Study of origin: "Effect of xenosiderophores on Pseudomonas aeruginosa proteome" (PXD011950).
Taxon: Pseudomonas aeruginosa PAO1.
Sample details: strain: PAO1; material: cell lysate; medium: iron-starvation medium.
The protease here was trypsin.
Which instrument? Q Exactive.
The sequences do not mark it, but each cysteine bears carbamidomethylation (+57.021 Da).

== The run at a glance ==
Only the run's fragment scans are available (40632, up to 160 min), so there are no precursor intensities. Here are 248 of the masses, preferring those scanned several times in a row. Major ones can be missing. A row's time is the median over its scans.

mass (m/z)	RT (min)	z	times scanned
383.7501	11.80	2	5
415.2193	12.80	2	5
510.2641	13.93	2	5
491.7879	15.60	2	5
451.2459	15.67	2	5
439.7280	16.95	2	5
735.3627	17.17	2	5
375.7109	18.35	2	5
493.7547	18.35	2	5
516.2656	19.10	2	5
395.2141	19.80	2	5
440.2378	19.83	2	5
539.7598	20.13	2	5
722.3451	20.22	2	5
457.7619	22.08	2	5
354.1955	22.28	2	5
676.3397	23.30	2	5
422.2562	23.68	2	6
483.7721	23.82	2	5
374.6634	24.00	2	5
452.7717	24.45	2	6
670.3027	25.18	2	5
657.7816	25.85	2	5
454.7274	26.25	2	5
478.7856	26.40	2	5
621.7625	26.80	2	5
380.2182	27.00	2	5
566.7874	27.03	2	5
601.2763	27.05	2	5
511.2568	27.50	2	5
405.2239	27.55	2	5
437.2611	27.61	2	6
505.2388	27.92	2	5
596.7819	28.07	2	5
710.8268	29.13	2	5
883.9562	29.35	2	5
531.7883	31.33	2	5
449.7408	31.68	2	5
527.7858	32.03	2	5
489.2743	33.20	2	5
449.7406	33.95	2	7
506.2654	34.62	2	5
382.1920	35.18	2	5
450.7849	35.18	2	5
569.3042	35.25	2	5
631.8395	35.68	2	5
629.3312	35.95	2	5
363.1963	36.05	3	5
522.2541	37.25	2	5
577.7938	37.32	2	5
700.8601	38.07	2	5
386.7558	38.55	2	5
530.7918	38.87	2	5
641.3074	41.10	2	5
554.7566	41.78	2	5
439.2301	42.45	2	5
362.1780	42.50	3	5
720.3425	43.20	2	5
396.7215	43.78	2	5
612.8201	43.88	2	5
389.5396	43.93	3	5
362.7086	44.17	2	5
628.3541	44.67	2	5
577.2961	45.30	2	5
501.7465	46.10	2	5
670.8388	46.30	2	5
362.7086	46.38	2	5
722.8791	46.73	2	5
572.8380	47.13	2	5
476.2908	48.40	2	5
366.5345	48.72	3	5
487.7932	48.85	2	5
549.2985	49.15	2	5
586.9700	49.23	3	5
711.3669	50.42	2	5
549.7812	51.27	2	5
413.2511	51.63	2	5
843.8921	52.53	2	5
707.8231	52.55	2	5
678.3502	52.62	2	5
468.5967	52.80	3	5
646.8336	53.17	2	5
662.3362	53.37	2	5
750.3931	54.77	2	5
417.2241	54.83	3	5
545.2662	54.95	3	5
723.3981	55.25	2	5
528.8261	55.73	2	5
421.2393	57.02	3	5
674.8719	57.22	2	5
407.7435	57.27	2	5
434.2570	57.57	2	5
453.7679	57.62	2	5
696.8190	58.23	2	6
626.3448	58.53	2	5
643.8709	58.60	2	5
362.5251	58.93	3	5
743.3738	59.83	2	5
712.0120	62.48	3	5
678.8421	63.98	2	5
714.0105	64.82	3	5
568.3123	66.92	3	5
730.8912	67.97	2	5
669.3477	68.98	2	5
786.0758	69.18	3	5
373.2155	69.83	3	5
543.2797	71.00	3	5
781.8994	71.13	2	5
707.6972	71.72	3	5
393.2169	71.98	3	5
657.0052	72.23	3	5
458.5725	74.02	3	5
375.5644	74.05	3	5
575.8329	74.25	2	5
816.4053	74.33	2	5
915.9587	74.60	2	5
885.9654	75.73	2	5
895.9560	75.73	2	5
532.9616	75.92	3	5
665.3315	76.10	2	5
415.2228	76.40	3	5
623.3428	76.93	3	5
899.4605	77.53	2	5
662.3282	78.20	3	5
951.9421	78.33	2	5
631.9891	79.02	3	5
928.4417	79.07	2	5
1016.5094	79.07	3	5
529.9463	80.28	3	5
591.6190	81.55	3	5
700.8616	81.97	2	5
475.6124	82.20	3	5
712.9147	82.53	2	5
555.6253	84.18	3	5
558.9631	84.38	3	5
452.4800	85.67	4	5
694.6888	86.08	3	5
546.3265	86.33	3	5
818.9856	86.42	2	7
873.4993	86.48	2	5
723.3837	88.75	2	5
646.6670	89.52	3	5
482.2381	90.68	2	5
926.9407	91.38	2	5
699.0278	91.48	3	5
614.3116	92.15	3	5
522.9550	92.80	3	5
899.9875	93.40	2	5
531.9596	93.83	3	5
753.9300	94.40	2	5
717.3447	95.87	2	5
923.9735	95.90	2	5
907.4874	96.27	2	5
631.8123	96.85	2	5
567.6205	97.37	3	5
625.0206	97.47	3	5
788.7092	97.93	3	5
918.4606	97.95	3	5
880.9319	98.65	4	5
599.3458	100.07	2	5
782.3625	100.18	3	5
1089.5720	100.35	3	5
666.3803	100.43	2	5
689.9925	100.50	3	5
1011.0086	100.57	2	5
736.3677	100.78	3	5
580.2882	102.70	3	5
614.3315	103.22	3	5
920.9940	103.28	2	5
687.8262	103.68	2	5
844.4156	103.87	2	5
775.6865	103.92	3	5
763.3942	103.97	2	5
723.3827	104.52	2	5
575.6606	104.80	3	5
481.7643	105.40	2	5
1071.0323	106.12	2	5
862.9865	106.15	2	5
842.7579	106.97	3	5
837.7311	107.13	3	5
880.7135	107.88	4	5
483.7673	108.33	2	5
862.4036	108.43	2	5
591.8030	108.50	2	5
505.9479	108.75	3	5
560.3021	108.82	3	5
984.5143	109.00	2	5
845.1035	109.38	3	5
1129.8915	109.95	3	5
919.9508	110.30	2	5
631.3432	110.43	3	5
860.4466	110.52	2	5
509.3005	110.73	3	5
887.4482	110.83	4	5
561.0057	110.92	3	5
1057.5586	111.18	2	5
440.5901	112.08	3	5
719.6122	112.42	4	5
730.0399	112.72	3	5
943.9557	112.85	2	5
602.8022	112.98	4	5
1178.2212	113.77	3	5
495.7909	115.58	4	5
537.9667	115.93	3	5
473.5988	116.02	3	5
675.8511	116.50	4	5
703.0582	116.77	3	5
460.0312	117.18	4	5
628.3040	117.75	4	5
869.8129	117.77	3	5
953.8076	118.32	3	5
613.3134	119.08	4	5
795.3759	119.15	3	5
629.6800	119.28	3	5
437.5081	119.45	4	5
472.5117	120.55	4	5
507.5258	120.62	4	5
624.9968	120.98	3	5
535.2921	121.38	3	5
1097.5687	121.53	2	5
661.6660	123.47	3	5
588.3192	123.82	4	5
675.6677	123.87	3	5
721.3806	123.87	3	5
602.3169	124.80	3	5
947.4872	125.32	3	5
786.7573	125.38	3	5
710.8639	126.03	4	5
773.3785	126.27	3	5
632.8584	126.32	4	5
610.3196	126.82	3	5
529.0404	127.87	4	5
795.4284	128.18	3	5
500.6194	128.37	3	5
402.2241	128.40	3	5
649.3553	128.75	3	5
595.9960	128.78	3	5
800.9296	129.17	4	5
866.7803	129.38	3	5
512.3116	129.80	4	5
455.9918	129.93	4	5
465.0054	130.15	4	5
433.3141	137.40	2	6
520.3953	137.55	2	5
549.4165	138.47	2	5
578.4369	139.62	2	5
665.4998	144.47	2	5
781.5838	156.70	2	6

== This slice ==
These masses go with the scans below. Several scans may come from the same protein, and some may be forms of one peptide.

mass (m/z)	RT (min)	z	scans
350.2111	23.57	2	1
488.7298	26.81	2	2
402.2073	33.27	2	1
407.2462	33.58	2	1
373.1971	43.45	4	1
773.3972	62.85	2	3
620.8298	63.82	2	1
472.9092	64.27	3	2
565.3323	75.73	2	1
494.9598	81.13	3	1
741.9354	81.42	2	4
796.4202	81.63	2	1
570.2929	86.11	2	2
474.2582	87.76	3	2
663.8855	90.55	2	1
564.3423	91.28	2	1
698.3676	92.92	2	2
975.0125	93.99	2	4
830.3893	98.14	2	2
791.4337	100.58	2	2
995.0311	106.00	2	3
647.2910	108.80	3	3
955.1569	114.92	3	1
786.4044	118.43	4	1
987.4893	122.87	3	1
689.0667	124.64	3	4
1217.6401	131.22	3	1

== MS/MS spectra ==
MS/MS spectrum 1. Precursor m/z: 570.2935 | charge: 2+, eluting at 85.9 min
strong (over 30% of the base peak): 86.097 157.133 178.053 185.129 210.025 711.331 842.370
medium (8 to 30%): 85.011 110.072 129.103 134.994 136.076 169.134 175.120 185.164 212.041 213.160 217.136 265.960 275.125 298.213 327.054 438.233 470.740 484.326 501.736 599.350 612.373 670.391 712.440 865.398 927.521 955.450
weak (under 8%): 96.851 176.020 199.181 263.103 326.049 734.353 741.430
Candidates, best first:
* AILMGTDSFGK - probable
From: Probable carboxyl-terminal protease (PA5134, Q9HU50)
Fragment assignments: 86.097 -> L/I immonium; 129.103 -> y1-H2O+; 157.133 -> a2+; 185.129 -> b2+; 298.213 -> b3+; 438.233 -> y4+; 711.331 -> y7+; 842.370 -> y8+; 955.450 -> y9+
Probable second peptide in the scan: IVSQLDIPVR (2+), giving 175.120 -> y1+; 213.160 -> b2+; 484.326 -> y4+; 599.350 -> y5+; 712.440 -> y6+; 927.521 -> y8+

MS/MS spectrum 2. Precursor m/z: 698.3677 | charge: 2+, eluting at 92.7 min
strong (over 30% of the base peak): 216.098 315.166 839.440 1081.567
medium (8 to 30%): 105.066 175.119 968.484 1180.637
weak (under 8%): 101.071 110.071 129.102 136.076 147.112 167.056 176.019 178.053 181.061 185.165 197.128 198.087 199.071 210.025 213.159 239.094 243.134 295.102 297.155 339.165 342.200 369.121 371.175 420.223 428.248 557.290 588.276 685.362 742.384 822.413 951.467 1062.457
Candidates, best first:
* SQVLEPGYAYLR - secure
From: Probable carboxyl-terminal protease (PA5134, Q9HU50)
Fragment assignments: 101.071 -> Q immonium; 136.076 -> Y immonium; 175.119 -> y1+; 185.165 -> int(VL-CO); 198.087 -> b2-H2O+; 199.071 -> b2-NH3+; 213.159 -> int(VL); 216.098 -> b2+; 243.134 -> int(LE); 297.155 -> b3-H2O+; 315.166 -> b3+; 342.200 -> int(VLE); 420.223 -> y7++; 428.248 -> b4+; 557.290 -> b5+; 685.362 -> y5+; 742.384 -> y6+; 822.413 -> y7-NH3+; 839.440 -> y7+; 951.467 -> y8-NH3+; 968.484 -> y8+; 1081.567 -> y9+; 1180.637 -> y10+

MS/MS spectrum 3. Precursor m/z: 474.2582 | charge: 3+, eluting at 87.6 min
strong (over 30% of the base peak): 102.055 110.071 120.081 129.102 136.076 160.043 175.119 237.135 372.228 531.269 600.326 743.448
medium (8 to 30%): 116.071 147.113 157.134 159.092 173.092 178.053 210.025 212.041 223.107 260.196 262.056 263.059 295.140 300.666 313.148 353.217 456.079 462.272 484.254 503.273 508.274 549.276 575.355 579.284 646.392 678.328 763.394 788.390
Candidates, best first:
* VHPNTEPALAMLK - secure
From: Arginine N-succinyltransferase subunit beta (aruG, P80358)
Fragment assignments: 102.055 -> E immonium; 110.071 -> H immonium; 129.102 -> y1-H2O+; 147.113 -> y1+; 237.135 -> b2+; 260.196 -> y2+; 295.140 -> int(PNT-H2O); 313.148 -> int(PNT); 353.217 -> int(PALA); 372.228 -> y7++; 462.272 -> y4+; 484.254 -> int(PALAM); 531.269 -> b5-H2O+; 549.276 -> b5+; 575.355 -> y5+; 646.392 -> y6+; 678.328 -> b6+; 743.448 -> y7+

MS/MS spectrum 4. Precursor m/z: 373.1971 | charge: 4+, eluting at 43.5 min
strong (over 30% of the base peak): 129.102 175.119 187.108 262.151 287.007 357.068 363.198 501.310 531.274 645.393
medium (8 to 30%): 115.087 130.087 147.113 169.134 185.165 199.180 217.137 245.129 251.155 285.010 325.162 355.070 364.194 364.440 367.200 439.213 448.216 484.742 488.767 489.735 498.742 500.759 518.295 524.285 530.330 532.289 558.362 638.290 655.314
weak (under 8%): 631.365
Candidates, best first: no reliable match

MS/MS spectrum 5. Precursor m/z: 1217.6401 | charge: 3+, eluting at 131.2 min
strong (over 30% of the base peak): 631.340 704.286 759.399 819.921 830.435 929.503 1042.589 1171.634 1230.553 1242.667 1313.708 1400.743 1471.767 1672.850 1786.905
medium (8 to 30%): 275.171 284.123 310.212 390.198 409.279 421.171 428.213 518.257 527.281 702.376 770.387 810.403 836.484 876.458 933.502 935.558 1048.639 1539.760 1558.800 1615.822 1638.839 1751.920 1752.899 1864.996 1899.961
Candidates, best first:
* FSADPADPSDKVPLVVLINGGSASAAEIVAGALQDQK - secure
From: Probable carboxyl-terminal protease (PA5134, Q9HU50)
Fragment assignments: 275.171 -> y2+; 284.123 -> int(ADP); 310.212 -> int(VPL); 390.198 -> y3+; 409.279 -> int(VPLV); 421.171 -> b4+; 428.213 -> int(PSDK); 518.257 -> y4+; 527.281 -> int(PSDKV); 631.340 -> y5+; 702.376 -> y6+; 704.286 -> b7+; 759.399 -> y7+; 770.387 -> b15++; 819.921 -> b16++; 830.435 -> y8+; 876.458 -> b17++; 929.503 -> y9+; 1042.589 -> y10+; 1171.634 -> y11+; 1230.553 -> b12+; 1242.667 -> y12+; 1313.708 -> y13+; 1400.743 -> y14+; 1471.767 -> y15+; 1539.760 -> b15+; 1558.800 -> y16+; 1615.822 -> y17+; 1638.839 -> b16+; 1672.850 -> y18+; 1751.920 -> b17+; 1752.899 -> b36++; 1786.905 -> y19+; 1864.996 -> b18+; 1899.961 -> y20+

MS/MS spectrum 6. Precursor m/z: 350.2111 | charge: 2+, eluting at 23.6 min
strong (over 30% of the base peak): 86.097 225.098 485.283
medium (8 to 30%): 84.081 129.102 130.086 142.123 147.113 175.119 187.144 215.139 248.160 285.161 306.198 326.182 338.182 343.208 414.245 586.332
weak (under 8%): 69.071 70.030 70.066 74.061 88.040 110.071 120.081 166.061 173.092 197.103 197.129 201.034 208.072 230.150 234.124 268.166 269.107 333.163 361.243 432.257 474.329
Candidates, best first:
* ITAAPAR - secure
From: Arginine N-succinyltransferase subunit beta (aruG, P80358)
Fragment assignments: 70.066 -> P immonium; 74.061 -> T immonium; 86.097 -> L/I immonium; 173.092 -> int(TA); 175.119 -> y1+; 187.144 -> a2+; 197.129 -> b2-H2O+; 215.139 -> b2+; 268.166 -> b3-H2O+; 326.182 -> y3-NH3+; 343.208 -> y3+; 414.245 -> y4+; 485.283 -> y5+; 586.332 -> y6+

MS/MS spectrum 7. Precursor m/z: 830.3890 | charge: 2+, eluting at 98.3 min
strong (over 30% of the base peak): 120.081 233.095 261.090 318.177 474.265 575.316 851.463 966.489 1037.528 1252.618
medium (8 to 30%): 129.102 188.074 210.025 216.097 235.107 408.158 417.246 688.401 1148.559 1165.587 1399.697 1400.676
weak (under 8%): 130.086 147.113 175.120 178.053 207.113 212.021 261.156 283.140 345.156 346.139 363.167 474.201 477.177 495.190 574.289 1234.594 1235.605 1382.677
Candidates, best first:
* MEFSQADYLTGVGNK - secure
From: Arginine N-succinyltransferase subunit beta (aruG, P80358)
Fragment assignments: 120.081 -> F immonium; 129.102 -> y1-H2O+; 130.086 -> y1-NH3+; 147.113 -> y1+; 207.113 -> int(FS-CO); 216.097 -> int(SQ); 233.095 -> a2+; 235.107 -> int(FS); 261.090 -> b2+; 261.156 -> y2+; 318.177 -> y3+; 345.156 -> int(FSQ-H2O); 363.167 -> int(FSQ); 408.158 -> b3+; 417.246 -> y4+; 474.265 -> y5+; 477.177 -> b4-H2O+; 495.190 -> b4+; 574.289 -> y11-H2O++; 575.316 -> y6+; 688.401 -> y7+; 851.463 -> y8+; 966.489 -> y9+; 1037.528 -> y10+; 1148.559 -> y11-NH3+; 1165.587 -> y11+; 1252.618 -> y12+; 1399.697 -> y13+

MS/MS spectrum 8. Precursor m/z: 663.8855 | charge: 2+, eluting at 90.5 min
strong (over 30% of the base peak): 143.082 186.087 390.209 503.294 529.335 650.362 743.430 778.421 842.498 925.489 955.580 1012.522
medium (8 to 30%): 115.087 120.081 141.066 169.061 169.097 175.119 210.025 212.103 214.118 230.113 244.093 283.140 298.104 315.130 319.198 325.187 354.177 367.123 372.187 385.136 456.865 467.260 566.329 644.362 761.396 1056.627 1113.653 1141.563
Candidates, best first:
* AAAGTLVVDPLTAK - secure
From: Arginine N-succinyltransferase subunit beta (aruG, P80358)
Fragment assignments: 115.087 -> a2+; 143.082 -> b2+; 212.103 -> int(AGT-H2O); 214.118 -> b3+; 230.113 -> int(AGT); 319.198 -> y3+; 354.177 -> b5-H2O+; 372.187 -> b5+; 467.260 -> b6-H2O+; 529.335 -> y5+; 566.329 -> b7-H2O+; 644.362 -> y6+; 743.430 -> y7+; 842.498 -> y8+; 955.580 -> y9+; 1056.627 -> y10+; 1113.653 -> y11+
Probable second peptide in the scan: ANESFQFLSQR (2+), giving 175.119 -> y1+; 186.087 -> b2+; 315.130 -> b3+; 390.209 -> y3+; 503.294 -> y4+; 650.362 -> y5+; 778.421 -> y6+; 925.489 -> y7+; 1012.522 -> y8+; 1141.563 -> y9+

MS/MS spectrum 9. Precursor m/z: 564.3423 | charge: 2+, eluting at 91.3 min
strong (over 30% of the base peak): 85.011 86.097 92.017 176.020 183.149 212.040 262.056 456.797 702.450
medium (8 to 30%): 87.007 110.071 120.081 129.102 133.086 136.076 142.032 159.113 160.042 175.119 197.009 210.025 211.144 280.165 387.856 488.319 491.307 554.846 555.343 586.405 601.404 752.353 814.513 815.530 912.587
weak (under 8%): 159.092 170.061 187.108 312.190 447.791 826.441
Candidates, best first:
* AGSPITLTIVR - secure
From: Probable carboxyl-terminal protease (PA5134, Q9HU50)
Fragment assignments: 86.097 -> L/I immonium; 175.119 -> y1+; 312.190 -> int(PIT); 447.791 -> y8-H2O++; 456.797 -> y8++; 488.319 -> y4+; 491.307 -> y9-H2O++; 601.404 -> y5+; 702.450 -> y6+; 815.530 -> y7+; 912.587 -> y8+

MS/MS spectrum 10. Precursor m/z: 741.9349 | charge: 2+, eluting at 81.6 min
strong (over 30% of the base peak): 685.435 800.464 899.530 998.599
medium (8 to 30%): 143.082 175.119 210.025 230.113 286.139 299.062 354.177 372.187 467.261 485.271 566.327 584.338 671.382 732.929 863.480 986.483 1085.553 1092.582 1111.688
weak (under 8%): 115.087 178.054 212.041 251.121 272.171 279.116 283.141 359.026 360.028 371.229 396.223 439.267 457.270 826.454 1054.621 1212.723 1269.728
Compared with scan 8, the neutral mass is about 156.10 Da heavier. Recurring here: that scan's b2+ and b5+. Moved by the same mass: that scan's y5+ to 685.435 (y6+ here), y6+ to 800.464 (y7+ here), y7+ to 899.530 (y8+ here), y8+ to 998.599 (y9+ here), y9+ to 1111.688 (y10+ here).
Candidates, best first:
* AAAGTLVVDPLTAKR - secure
From: Arginine N-succinyltransferase subunit beta (aruG, P80358)
Fragment assignments: 115.087 -> a2+; 143.082 -> b2+; 175.119 -> y1+; 230.113 -> int(AGT); 354.177 -> b5-H2O+; 371.229 -> int(GTLV); 372.187 -> b5+; 467.261 -> b6-H2O+; 485.271 -> b6+; 566.327 -> b7-H2O+; 584.338 -> b7+; 685.435 -> y6+; 732.929 -> parent-H2O++; 800.464 -> y7+; 899.530 -> y8+; 998.599 -> y9+; 1111.688 -> y10+; 1212.723 -> y11+

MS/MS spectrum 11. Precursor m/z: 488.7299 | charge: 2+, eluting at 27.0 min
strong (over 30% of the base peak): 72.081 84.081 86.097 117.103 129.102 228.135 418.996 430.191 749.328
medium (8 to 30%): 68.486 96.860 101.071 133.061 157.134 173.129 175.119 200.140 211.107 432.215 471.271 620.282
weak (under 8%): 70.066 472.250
Candidates, best first:
* VQEGMQER - secure
From: Glycine zipper 2TM domain-containing protein (PA3819, Q9HXI3)
Fragment assignments: 72.081 -> V immonium; 101.071 -> Q immonium; 175.119 -> y1+; 200.140 -> a2+; 211.107 -> b2-NH3+; 228.135 -> b2+; 430.191 -> y7-H2O++; 620.282 -> y5+; 749.328 -> y6+

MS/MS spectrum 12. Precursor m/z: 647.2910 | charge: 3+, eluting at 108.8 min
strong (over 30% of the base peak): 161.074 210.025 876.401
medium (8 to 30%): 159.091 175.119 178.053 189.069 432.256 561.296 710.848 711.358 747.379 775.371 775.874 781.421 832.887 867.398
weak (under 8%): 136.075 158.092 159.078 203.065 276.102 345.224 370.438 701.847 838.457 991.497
Candidates, best first:
* GMSDEEGRSPFWESLGR - secure
From: Arginine N-succinyltransferase subunit beta (aruG, P80358)
Fragment assignments: 158.092 -> y1-NH3+; 159.091 -> W immonium; 161.074 -> a2+; 175.119 -> y1+; 189.069 -> b2+; 203.065 -> int(SD); 276.102 -> b3+; 345.224 -> y3+; 432.256 -> y4+; 561.296 -> y5+; 701.847 -> y12-H2O++; 710.848 -> y12++; 747.379 -> y6+; 775.371 -> y13++; 775.874 -> y13++ iso1; 832.887 -> y14++; 867.398 -> y15-H2O++; 876.401 -> y15++; 991.497 -> y8+

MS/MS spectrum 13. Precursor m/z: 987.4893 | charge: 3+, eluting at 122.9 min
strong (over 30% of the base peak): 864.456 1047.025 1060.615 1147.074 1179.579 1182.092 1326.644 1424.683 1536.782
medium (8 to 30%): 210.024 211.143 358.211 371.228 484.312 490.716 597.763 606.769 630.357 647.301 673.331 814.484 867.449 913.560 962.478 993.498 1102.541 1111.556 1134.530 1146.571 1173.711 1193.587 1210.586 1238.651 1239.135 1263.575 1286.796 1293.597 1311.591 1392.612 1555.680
Candidates, best first:
* VDPTVSHCTQSVLPIFWEPSIYQTR - probable
From: Transcriptional activator protein LasR (lasR, P25084)
Fragment assignments: 211.143 -> int(LP); 358.211 -> int(PIF); 597.763 -> b11-H2O++; 606.769 -> b11++; 647.301 -> b12-H2O++; 673.331 -> int(PIFWE); 864.456 -> y7+; 993.498 -> y8+; 1179.579 -> y9+; 1293.597 -> b12-H2O+; 1311.591 -> b12+; 1326.644 -> y10+; 1424.683 -> b13+; 1536.782 -> y12+

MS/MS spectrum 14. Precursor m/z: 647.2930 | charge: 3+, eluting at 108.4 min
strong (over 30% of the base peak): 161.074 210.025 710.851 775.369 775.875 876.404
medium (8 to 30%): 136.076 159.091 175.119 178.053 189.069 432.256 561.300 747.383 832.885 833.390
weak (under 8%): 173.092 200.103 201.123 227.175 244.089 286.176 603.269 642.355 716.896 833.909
Same precursor as scan 12 and at about the same time. Shared peaks include that scan's y1+, y4+, y5+, y6+, y12++, y13++, y14++ and y15++.
Candidates, best first:
* GMSDEEGRSPFWESLGR - secure
From: Arginine N-succinyltransferase subunit beta (aruG, P80358)
Fragment assignments: 159.091 -> W immonium; 161.074 -> a2+; 175.119 -> y1+; 189.069 -> b2+; 201.123 -> int(SL); 432.256 -> y4+; 561.300 -> y5+; 710.851 -> y12++; 747.383 -> y6+; 775.369 -> y13++; 775.875 -> y13++ iso1; 832.885 -> y14++; 833.390 -> y14++ iso1; 876.404 -> y15++

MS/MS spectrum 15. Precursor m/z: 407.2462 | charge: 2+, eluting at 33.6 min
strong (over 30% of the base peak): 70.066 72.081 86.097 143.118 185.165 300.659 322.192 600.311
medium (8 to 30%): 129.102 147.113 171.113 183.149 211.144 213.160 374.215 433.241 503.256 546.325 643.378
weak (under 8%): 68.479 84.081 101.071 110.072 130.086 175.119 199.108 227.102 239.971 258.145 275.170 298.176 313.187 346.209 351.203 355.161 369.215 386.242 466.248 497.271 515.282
Candidates, best first:
* AVPLSAQK - secure
From: Arginine N-succinyltransferase subunit beta (aruG, P80358)
Fragment assignments: 70.066 -> P immonium; 72.081 -> V immonium; 84.081 -> K-NH3 immonium; 86.097 -> L/I immonium; 101.071 -> Q immonium; 129.102 -> y1-H2O+; 130.086 -> y1-NH3+; 143.118 -> a2+; 147.113 -> y1+; 171.113 -> b2+; 183.149 -> int(PL-CO); 211.144 -> int(PL); 258.145 -> y2-NH3+; 275.170 -> y2+; 298.176 -> int(PLS); 313.187 -> y6-H2O++; 322.192 -> y6++; 346.209 -> y3+; 369.215 -> int(PLSA); 433.241 -> y4+; 497.271 -> int(PLSAQ); 546.325 -> y5+; 643.378 -> y6+

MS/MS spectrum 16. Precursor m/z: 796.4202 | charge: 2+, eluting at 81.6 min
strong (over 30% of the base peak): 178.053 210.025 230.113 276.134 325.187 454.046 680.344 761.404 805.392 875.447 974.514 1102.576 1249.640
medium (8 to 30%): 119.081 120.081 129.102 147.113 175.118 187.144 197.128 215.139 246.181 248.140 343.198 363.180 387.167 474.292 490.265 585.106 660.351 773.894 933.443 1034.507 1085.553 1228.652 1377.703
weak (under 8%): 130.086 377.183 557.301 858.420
Candidates, best first:
* ITQFQVNTGEEVVK - secure
From: Probable carboxyl-terminal protease (PA5134, Q9HU50)
Fragment assignments: 120.081 -> F immonium; 129.102 -> y1-H2O+; 130.086 -> y1-NH3+; 147.113 -> y1+; 187.144 -> a2+; 197.128 -> b2-H2O+; 215.139 -> b2+; 230.113 -> int(TQ); 246.181 -> y2+; 248.140 -> int(QF-CO); 276.134 -> int(QF); 325.187 -> b3-H2O+; 343.198 -> b3+; 377.183 -> int(TQF); 474.292 -> y4+; 490.265 -> b4+; 660.351 -> y6+; 680.344 -> y12-H2O++; 761.404 -> y7+; 858.420 -> y8-NH3+; 875.447 -> y8+; 974.514 -> y9+; 1085.553 -> y10-NH3+; 1102.576 -> y10+; 1249.640 -> y11+; 1377.703 -> y12+

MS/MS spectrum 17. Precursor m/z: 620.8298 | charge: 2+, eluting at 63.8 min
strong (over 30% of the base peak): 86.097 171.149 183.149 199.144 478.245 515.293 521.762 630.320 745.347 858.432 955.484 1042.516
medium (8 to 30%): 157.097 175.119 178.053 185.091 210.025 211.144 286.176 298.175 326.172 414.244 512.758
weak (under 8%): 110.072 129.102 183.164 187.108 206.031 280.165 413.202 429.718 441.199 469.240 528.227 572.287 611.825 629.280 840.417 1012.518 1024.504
Candidates, best first:
* VVSPIDDTPAAR - secure
From: Probable carboxyl-terminal protease (PA5134, Q9HU50)
Fragment assignments: 86.097 -> L/I immonium; 157.097 -> int(SP-CO); 171.149 -> a2+; 175.119 -> y1+; 183.149 -> int(PI-CO); 185.091 -> int(SP); 187.108 -> int(VS); 199.144 -> b2+; 211.144 -> int(PI); 280.165 -> int(SPI-H2O); 286.176 -> b3+; 298.175 -> int(SPI); 326.172 -> int(PID); 413.202 -> int(SPID); 414.244 -> y4+; 429.718 -> y8++; 441.199 -> int(PIDD); 469.240 -> y9-H2O++; 478.245 -> y9++; 512.758 -> y10-H2O++; 515.293 -> y5+; 521.762 -> y10++; 611.825 -> parent-H2O++; 630.320 -> y6+; 745.347 -> y7+; 840.417 -> y8-H2O+; 858.432 -> y8+; 955.484 -> y9+; 1024.504 -> y10-H2O+; 1042.516 -> y10+

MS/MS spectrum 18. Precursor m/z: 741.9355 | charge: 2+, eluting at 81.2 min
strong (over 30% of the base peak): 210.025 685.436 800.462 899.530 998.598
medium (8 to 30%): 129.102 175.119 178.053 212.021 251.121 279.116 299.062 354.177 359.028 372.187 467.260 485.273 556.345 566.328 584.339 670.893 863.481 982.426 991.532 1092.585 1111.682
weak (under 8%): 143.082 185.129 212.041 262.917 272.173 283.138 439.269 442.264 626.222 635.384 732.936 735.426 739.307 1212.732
The same precursor as scan 10 and at about the same time. Shared peaks include that scan's b7+, y1+, y6+, y7+, y8+, y9+, y10+ and y11+.
Candidates, best first:
* AAAGTLVVDPLTAKR - secure
From: Arginine N-succinyltransferase subunit beta (aruG, P80358)
Fragment assignments: 143.082 -> b2+; 175.119 -> y1+; 354.177 -> b5-H2O+; 372.187 -> b5+; 467.260 -> b6-H2O+; 485.273 -> b6+; 556.345 -> y10++; 566.328 -> b7-H2O+; 584.339 -> b7+; 635.384 -> y12++; 670.893 -> y13++; 685.436 -> y6+; 732.936 -> parent-H2O++; 800.462 -> y7+; 899.530 -> y8+; 998.598 -> y9+; 1111.682 -> y10+; 1212.732 -> y11+

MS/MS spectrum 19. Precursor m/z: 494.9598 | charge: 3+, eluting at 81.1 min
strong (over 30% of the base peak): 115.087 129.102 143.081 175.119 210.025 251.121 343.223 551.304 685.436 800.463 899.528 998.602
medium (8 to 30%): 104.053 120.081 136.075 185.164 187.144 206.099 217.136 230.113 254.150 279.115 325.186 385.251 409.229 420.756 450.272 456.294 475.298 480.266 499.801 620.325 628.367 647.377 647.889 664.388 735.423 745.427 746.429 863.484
Same neutral mass as scan 18, in a different charge state and at about the same time. The peaks in common include scan 18's b2+, y1+, y6+, y7+, y8+ and y9+.
Candidates, best first:
* AAAGTLVVDPLTAKR - secure
From: Arginine N-succinyltransferase subunit beta (aruG, P80358)
Fragment assignments: 115.087 -> a2+; 143.081 -> b2+; 175.119 -> y1+; 230.113 -> int(AGT); 343.223 -> y6++; 450.272 -> y8++; 475.298 -> y4+; 499.801 -> y9++; 685.436 -> y6+; 800.463 -> y7+; 899.528 -> y8+; 998.602 -> y9+

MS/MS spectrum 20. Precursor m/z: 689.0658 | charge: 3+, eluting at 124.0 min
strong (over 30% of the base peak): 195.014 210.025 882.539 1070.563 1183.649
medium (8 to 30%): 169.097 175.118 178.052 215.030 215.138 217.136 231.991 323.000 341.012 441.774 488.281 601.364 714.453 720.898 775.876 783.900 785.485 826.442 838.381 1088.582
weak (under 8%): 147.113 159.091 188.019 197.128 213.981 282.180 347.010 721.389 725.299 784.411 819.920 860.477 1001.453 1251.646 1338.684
Candidates, best first:
* MIVRPVTSADLPALIELAR - probable
From: Arginine N-succinyltransferase subunit beta (aruG, P80358)
Fragment assignments: 169.097 -> int(PA); 175.118 -> y1+; 197.128 -> int(PV); 217.136 -> a2+; 282.180 -> int(LPA); 441.774 -> y8++; 488.281 -> y4+; 601.364 -> y5+; 714.453 -> y6+; 785.485 -> y7+; 882.539 -> y8+; 1070.563 -> b10+; 1183.649 -> b11+

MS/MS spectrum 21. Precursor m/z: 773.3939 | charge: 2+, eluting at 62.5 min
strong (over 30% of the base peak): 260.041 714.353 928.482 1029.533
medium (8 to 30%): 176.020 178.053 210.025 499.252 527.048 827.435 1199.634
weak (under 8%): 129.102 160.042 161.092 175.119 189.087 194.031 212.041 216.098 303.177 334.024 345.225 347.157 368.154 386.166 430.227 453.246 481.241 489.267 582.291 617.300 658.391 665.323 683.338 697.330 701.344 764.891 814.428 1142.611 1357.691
Candidates, best first:
* STGTGLTTLPANEQR - secure
From: Arginine N-succinyltransferase subunit beta (aruG, P80358)
Fragment assignments: 161.092 -> a2+; 175.119 -> y1+; 189.087 -> b2+; 216.098 -> int(GTG); 303.177 -> y2+; 347.157 -> b4+; 386.166 -> b5-H2O+; 499.252 -> b6-H2O+; 617.300 -> y5+; 697.330 -> y6-NH3+; 701.344 -> b8-H2O+; 714.353 -> y6+; 764.891 -> parent-NH3++; 814.428 -> b9-H2O+; 827.435 -> y7+; 928.482 -> y8+; 1029.533 -> y9+; 1142.611 -> y10+; 1199.634 -> y11+; 1357.691 -> y13+

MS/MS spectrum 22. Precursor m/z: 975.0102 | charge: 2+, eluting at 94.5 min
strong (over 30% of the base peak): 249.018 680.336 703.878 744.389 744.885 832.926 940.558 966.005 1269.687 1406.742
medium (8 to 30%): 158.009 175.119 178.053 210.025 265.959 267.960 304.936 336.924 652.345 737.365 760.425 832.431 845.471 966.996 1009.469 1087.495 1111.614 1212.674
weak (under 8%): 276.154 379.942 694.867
Candidates, best first: unassigned

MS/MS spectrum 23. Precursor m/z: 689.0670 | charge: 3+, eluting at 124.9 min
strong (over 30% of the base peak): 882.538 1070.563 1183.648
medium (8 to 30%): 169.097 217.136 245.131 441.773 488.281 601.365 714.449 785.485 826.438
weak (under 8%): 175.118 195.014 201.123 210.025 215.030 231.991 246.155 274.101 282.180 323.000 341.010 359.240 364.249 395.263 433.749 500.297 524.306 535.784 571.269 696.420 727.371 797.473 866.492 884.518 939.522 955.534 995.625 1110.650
Same precursor as scan 20. Shared peaks include that scan's b11+, y1+, y4+, y5+, y6+, y7+, y8+ and y8++.
Candidates, best first:
* MIVRPVTSADLPALIELAR - secure
From: Arginine N-succinyltransferase subunit beta (aruG, P80358)
Fragment assignments: 169.097 -> int(PA); 175.118 -> y1+; 201.123 -> int(VT); 217.136 -> a2+; 245.131 -> b2+; 246.155 -> y2+; 274.101 -> int(SAD); 282.180 -> int(LPA); 359.240 -> y3+; 395.263 -> int(LPAL); 433.749 -> b8-H2O++; 441.773 -> y8++; 488.281 -> y4+; 500.297 -> b4+; 524.306 -> int(PALIE); 535.784 -> b10++; 571.269 -> int(PVTSAD); 601.365 -> y5+; 696.420 -> b6+; 714.449 -> y6+; 785.485 -> y7+; 797.473 -> b7+; 866.492 -> b8-H2O+; 882.538 -> y8+; 955.534 -> b9+; 995.625 -> y9+; 1070.563 -> b10+; 1110.650 -> y10+; 1183.648 -> b11+

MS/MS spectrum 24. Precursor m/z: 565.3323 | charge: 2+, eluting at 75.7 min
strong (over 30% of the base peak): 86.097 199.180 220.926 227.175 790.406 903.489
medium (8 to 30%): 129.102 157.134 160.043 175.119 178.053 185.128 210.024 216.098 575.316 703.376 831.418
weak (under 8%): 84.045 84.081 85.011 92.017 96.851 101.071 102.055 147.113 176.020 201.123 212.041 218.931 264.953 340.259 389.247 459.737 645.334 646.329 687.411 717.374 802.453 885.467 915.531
Candidates, best first:
* LILSQGETLR - secure
From: Glycine zipper 2TM domain-containing protein (PA3819, Q9HXI3)
Fragment assignments: 84.045 -> E-H2O immonium; 86.097 -> L/I immonium; 101.071 -> Q immonium; 102.055 -> E immonium; 175.119 -> y1+; 199.180 -> a2+; 201.123 -> int(LS); 216.098 -> int(SQ); 227.175 -> b2+; 340.259 -> b3+; 389.247 -> y3+; 575.316 -> y5+; 703.376 -> y6+; 790.406 -> y7+; 903.489 -> y8+

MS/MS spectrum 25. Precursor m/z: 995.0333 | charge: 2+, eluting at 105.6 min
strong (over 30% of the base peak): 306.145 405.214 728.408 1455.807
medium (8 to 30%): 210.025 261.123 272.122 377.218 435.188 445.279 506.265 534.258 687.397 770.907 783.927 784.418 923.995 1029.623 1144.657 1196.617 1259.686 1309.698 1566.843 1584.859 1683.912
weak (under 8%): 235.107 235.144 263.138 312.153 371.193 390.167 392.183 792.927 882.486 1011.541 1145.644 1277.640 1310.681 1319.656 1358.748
Candidates, best first:
* AAYVEPVDDKTLLENAIK - secure
From: Probable carboxyl-terminal protease (PA5134, Q9HU50)
Fragment assignments: 235.107 -> int(AY); 235.144 -> int(YV-CO); 263.138 -> int(YV); 306.145 -> b3+; 312.153 -> int(PVD); 377.218 -> a4+; 392.183 -> int(YVE); 405.214 -> b4+; 445.279 -> y4+; 506.265 -> a5+; 534.258 -> b5+; 687.397 -> y6+; 728.408 -> y13++; 783.927 -> y14-H2O++; 784.418 -> y14-NH3++; 792.927 -> y14++; 923.995 -> y16++; 1029.623 -> y9+; 1144.657 -> y10+; 1259.686 -> y11+; 1358.748 -> y12+; 1455.807 -> y13+; 1566.843 -> y14-H2O+; 1584.859 -> y14+; 1683.912 -> y15+

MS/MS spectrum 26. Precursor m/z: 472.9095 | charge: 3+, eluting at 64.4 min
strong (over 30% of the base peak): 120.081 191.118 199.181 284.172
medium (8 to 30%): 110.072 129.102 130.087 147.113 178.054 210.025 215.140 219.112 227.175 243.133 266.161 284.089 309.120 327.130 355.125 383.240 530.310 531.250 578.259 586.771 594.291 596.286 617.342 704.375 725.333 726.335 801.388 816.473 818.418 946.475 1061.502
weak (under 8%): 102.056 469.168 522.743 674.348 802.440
Candidates, best first:
* LPAEDFQALAEGR - outside chance
* TIGLDNM[Oxidation]QGPVAGK - outside chance
From: Probable deoxyguanosinetriphosphate triphosphohydrolase (dgt, A0ABD7K7V1), if the peptide is right
Fragment assignments for the leading candidate: 102.056 -> E immonium; 120.081 -> F immonium; 801.388 -> b7+

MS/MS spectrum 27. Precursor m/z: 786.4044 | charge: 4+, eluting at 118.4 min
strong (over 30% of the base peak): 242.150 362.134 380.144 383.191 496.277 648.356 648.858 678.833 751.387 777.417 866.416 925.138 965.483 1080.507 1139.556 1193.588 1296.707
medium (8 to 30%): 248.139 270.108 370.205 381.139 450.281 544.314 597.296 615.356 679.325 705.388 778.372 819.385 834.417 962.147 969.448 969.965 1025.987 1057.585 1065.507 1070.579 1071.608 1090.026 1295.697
Candidates, best first:
* AGIQPGDLIVQIDGKPTKGQSMTEAVDSMR - uncertain
From: Probable carboxyl-terminal protease (PA5134, Q9HU50), if the peptide is right
Fragment assignments: 242.150 -> b3+; 370.205 -> b4+; 819.385 -> y15++; 925.138 -> y26+++; 969.448 -> y18++; 1025.987 -> y19++; 1090.026 -> y20++; 1139.556 -> y21++

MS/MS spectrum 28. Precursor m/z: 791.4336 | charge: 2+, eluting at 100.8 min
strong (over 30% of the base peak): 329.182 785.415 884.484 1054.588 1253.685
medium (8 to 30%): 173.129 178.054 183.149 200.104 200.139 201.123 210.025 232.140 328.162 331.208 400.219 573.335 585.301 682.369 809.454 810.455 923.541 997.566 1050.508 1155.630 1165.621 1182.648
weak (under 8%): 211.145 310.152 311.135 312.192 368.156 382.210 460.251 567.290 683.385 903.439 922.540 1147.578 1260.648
Candidates, best first:
* SIQAQGIVPDIEVGR - secure
From: Probable carboxyl-terminal protease (PA5134, Q9HU50)
Fragment assignments: 173.129 -> a2+; 200.104 -> int(QA); 201.123 -> b2+; 232.140 -> y2+; 328.162 -> int(QAQ); 329.182 -> b3+; 331.208 -> y3+; 382.210 -> b4-H2O+; 400.219 -> b4+; 460.251 -> y4+; 567.290 -> b6-H2O+; 573.335 -> y5+; 585.301 -> b6+; 682.369 -> y13-H2O++; 785.415 -> y7+; 884.484 -> y8+; 997.566 -> y9+; 1054.588 -> y10+; 1165.621 -> y11-NH3+; 1182.648 -> y11+; 1253.685 -> y12+

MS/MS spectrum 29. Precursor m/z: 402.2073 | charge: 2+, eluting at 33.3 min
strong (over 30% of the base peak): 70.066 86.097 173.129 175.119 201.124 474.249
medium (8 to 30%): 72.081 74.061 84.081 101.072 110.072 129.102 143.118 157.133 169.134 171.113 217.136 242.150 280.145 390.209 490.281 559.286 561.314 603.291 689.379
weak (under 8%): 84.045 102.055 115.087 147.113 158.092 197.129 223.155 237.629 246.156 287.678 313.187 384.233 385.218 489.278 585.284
Candidates, best first:
* TVEPMAR - secure
From: Uncharacterized protein (DT376_20550, A0A219TGX8)
Fragment assignments: 70.066 -> P immonium; 72.081 -> V immonium; 74.061 -> a1+; 84.045 -> E-H2O immonium; 102.055 -> E immonium; 158.092 -> y1-NH3+; 173.129 -> a2+; 175.119 -> y1+; 201.124 -> b2+; 237.629 -> y4++; 246.156 -> y2+; 474.249 -> y4+; 585.284 -> y5-H2O+; 603.291 -> y5+
Probable second peptide in the scan: LGAAVGASR (2+), giving 171.113 -> b2+; 242.150 -> b3+; 313.187 -> b4+; 390.209 -> y4+; 489.278 -> y5+

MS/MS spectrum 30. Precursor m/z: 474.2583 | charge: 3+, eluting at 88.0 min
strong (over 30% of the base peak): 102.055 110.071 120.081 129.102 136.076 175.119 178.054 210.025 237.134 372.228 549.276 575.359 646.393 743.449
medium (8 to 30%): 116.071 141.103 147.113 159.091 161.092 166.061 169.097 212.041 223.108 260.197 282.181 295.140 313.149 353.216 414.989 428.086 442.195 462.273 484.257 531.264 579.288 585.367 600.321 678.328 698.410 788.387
Same precursor as scan 3 and at about the same time. Shared peaks include that scan's b5+, y1+, y2+, y4+, y5+, y6+, y7+ and y7++.
Candidates, best first:
* VHPNTEPALAMLK - secure
From: Arginine N-succinyltransferase subunit beta (aruG, P80358)
Fragment assignments: 102.055 -> E immonium; 110.071 -> H immonium; 129.102 -> y1-H2O+; 147.113 -> y1+; 237.134 -> b2+; 260.197 -> y2+; 282.181 -> int(PAL); 295.140 -> int(PNT-H2O); 313.149 -> int(PNT); 353.216 -> int(PALA); 372.228 -> y7++; 442.195 -> int(PNTE); 462.273 -> y4+; 484.257 -> int(PALAM); 531.264 -> b5-H2O+; 549.276 -> b5+; 575.359 -> y5+; 646.393 -> y6+; 743.449 -> y7+

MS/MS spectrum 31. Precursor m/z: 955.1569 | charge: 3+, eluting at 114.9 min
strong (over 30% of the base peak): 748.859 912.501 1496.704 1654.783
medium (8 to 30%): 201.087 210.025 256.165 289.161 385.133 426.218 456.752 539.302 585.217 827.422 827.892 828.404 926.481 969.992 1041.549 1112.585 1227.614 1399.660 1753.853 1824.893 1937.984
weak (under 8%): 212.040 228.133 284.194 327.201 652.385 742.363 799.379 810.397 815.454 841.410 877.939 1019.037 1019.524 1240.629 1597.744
Candidates, best first:
* AIAESQNLVLAVGTPGDDAEPYLIHNR - secure
From: Arginine N-succinyltransferase subunit beta (aruG, P80358)
Fragment assignments: 201.087 -> int(AE); 228.133 -> int(NL); 256.165 -> b3+; 284.194 -> int(VLA); 289.161 -> y2+; 327.201 -> int(NLV); 385.133 -> int(PGDD); 426.218 -> y3+; 456.752 -> y7++; 539.302 -> y4+; 585.217 -> int(PGDDAE); 652.385 -> y5+; 748.859 -> y13++; 799.379 -> y14++; 810.397 -> b8-NH3+; 815.454 -> y6+; 827.422 -> b8+; 827.892 -> y15++; 912.501 -> y7+; 926.481 -> b9+; 1019.037 -> y19++; 1041.549 -> y8+; 1112.585 -> y9+; 1227.614 -> y10+; 1399.660 -> y12+; 1496.704 -> y13+; 1597.744 -> y14+; 1654.783 -> y15+; 1753.853 -> y16+; 1824.893 -> y17+; 1937.984 -> y18+

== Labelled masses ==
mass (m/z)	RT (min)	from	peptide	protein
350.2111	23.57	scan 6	ITAAPAR	aruG
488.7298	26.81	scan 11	VQEGMQER	Glycine zipper 2TM domain-containing protein (Q9HXI3)
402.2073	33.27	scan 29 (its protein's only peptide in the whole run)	TVEPMAR	Uncharacterized protein (A0A219TGX8) (rests on one peptide)
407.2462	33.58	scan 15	AVPLSAQK	aruG
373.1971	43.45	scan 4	not assigned	-
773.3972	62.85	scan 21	STGTGLTTLPANEQR	aruG
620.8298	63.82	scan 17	VVSPIDDTPAAR	Probable carboxyl-terminal protease (Q9HU50)
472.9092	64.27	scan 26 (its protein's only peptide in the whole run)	LPAEDFQALAEGR (only a guess)	dgt, if the peptide is right (rests on one peptide)
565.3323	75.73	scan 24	LILSQGETLR	Glycine zipper 2TM domain-containing protein (Q9HXI3)
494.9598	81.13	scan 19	AAAGTLVVDPLTAKR	aruG
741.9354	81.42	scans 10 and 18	AAAGTLVVDPLTAKR	aruG
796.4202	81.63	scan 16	ITQFQVNTGEEVVK	Probable carboxyl-terminal protease (Q9HU50)
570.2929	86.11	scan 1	AILMGTDSFGK	Probable carboxyl-terminal protease (Q9HU50)
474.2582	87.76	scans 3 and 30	VHPNTEPALAMLK	aruG
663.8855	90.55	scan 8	AAAGTLVVDPLTAK	aruG
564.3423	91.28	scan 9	AGSPITLTIVR	Probable carboxyl-terminal protease (Q9HU50)
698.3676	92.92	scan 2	SQVLEPGYAYLR	Probable carboxyl-terminal protease (Q9HU50)
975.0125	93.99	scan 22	not assigned	-
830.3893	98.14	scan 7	MEFSQADYLTGVGNK	aruG
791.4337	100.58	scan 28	SIQAQGIVPDIEVGR	Probable carboxyl-terminal protease (Q9HU50)
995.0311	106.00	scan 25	AAYVEPVDDKTLLENAIK	Probable carboxyl-terminal protease (Q9HU50)
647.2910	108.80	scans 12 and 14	GMSDEEGRSPFWESLGR	aruG
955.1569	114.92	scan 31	AIAESQNLVLAVGTPGDDAEPYLIHNR	aruG
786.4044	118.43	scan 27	AGIQPGDLIVQIDGKPTKGQSMTEAVDSMR (uncertain)	Probable carboxyl-terminal protease (Q9HU50), if the peptide is right
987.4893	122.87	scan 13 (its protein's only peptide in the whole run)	VDPTVSHCTQSVLPIFWEPSIYQTR	lasR (rests on one peptide)
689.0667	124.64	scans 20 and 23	MIVRPVTSADLPALIELAR	aruG
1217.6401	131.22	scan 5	FSADPADPSDKVPLVVLINGGSASAAEIVAGALQDQK	Probable carboxyl-terminal protease (Q9HU50)

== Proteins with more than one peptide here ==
- Scans 1, 2, 5, 9, 16, 17, 25 and 28: 8 peptides of Probable carboxyl-terminal protease (PA5134, Q9HU50). These scans cover residues 58-75, 120-131, 164-174, 196-221, 279-315, 317-327 and 356-370 of its 436 residues. Scan 27 may belong here too.
- Scans 3, 6, 7, 8, 10, 12, 14, 15, 18, 19, 20, 21, 23, 30 and 31: 10 peptides of Arginine N-succinyltransferase subunit beta (aruG, P80358). These scans cover residues 1-34, 163-179, 184-198, 226-238, 266-292, 299-320 and 331-338 of its 340 residues.
- Scans 11 and 24: 2 peptides of Glycine zipper 2TM domain-containing protein (PA3819, Q9HXI3). These scans cover residues 112-119 and 173-182 of its 182 residues.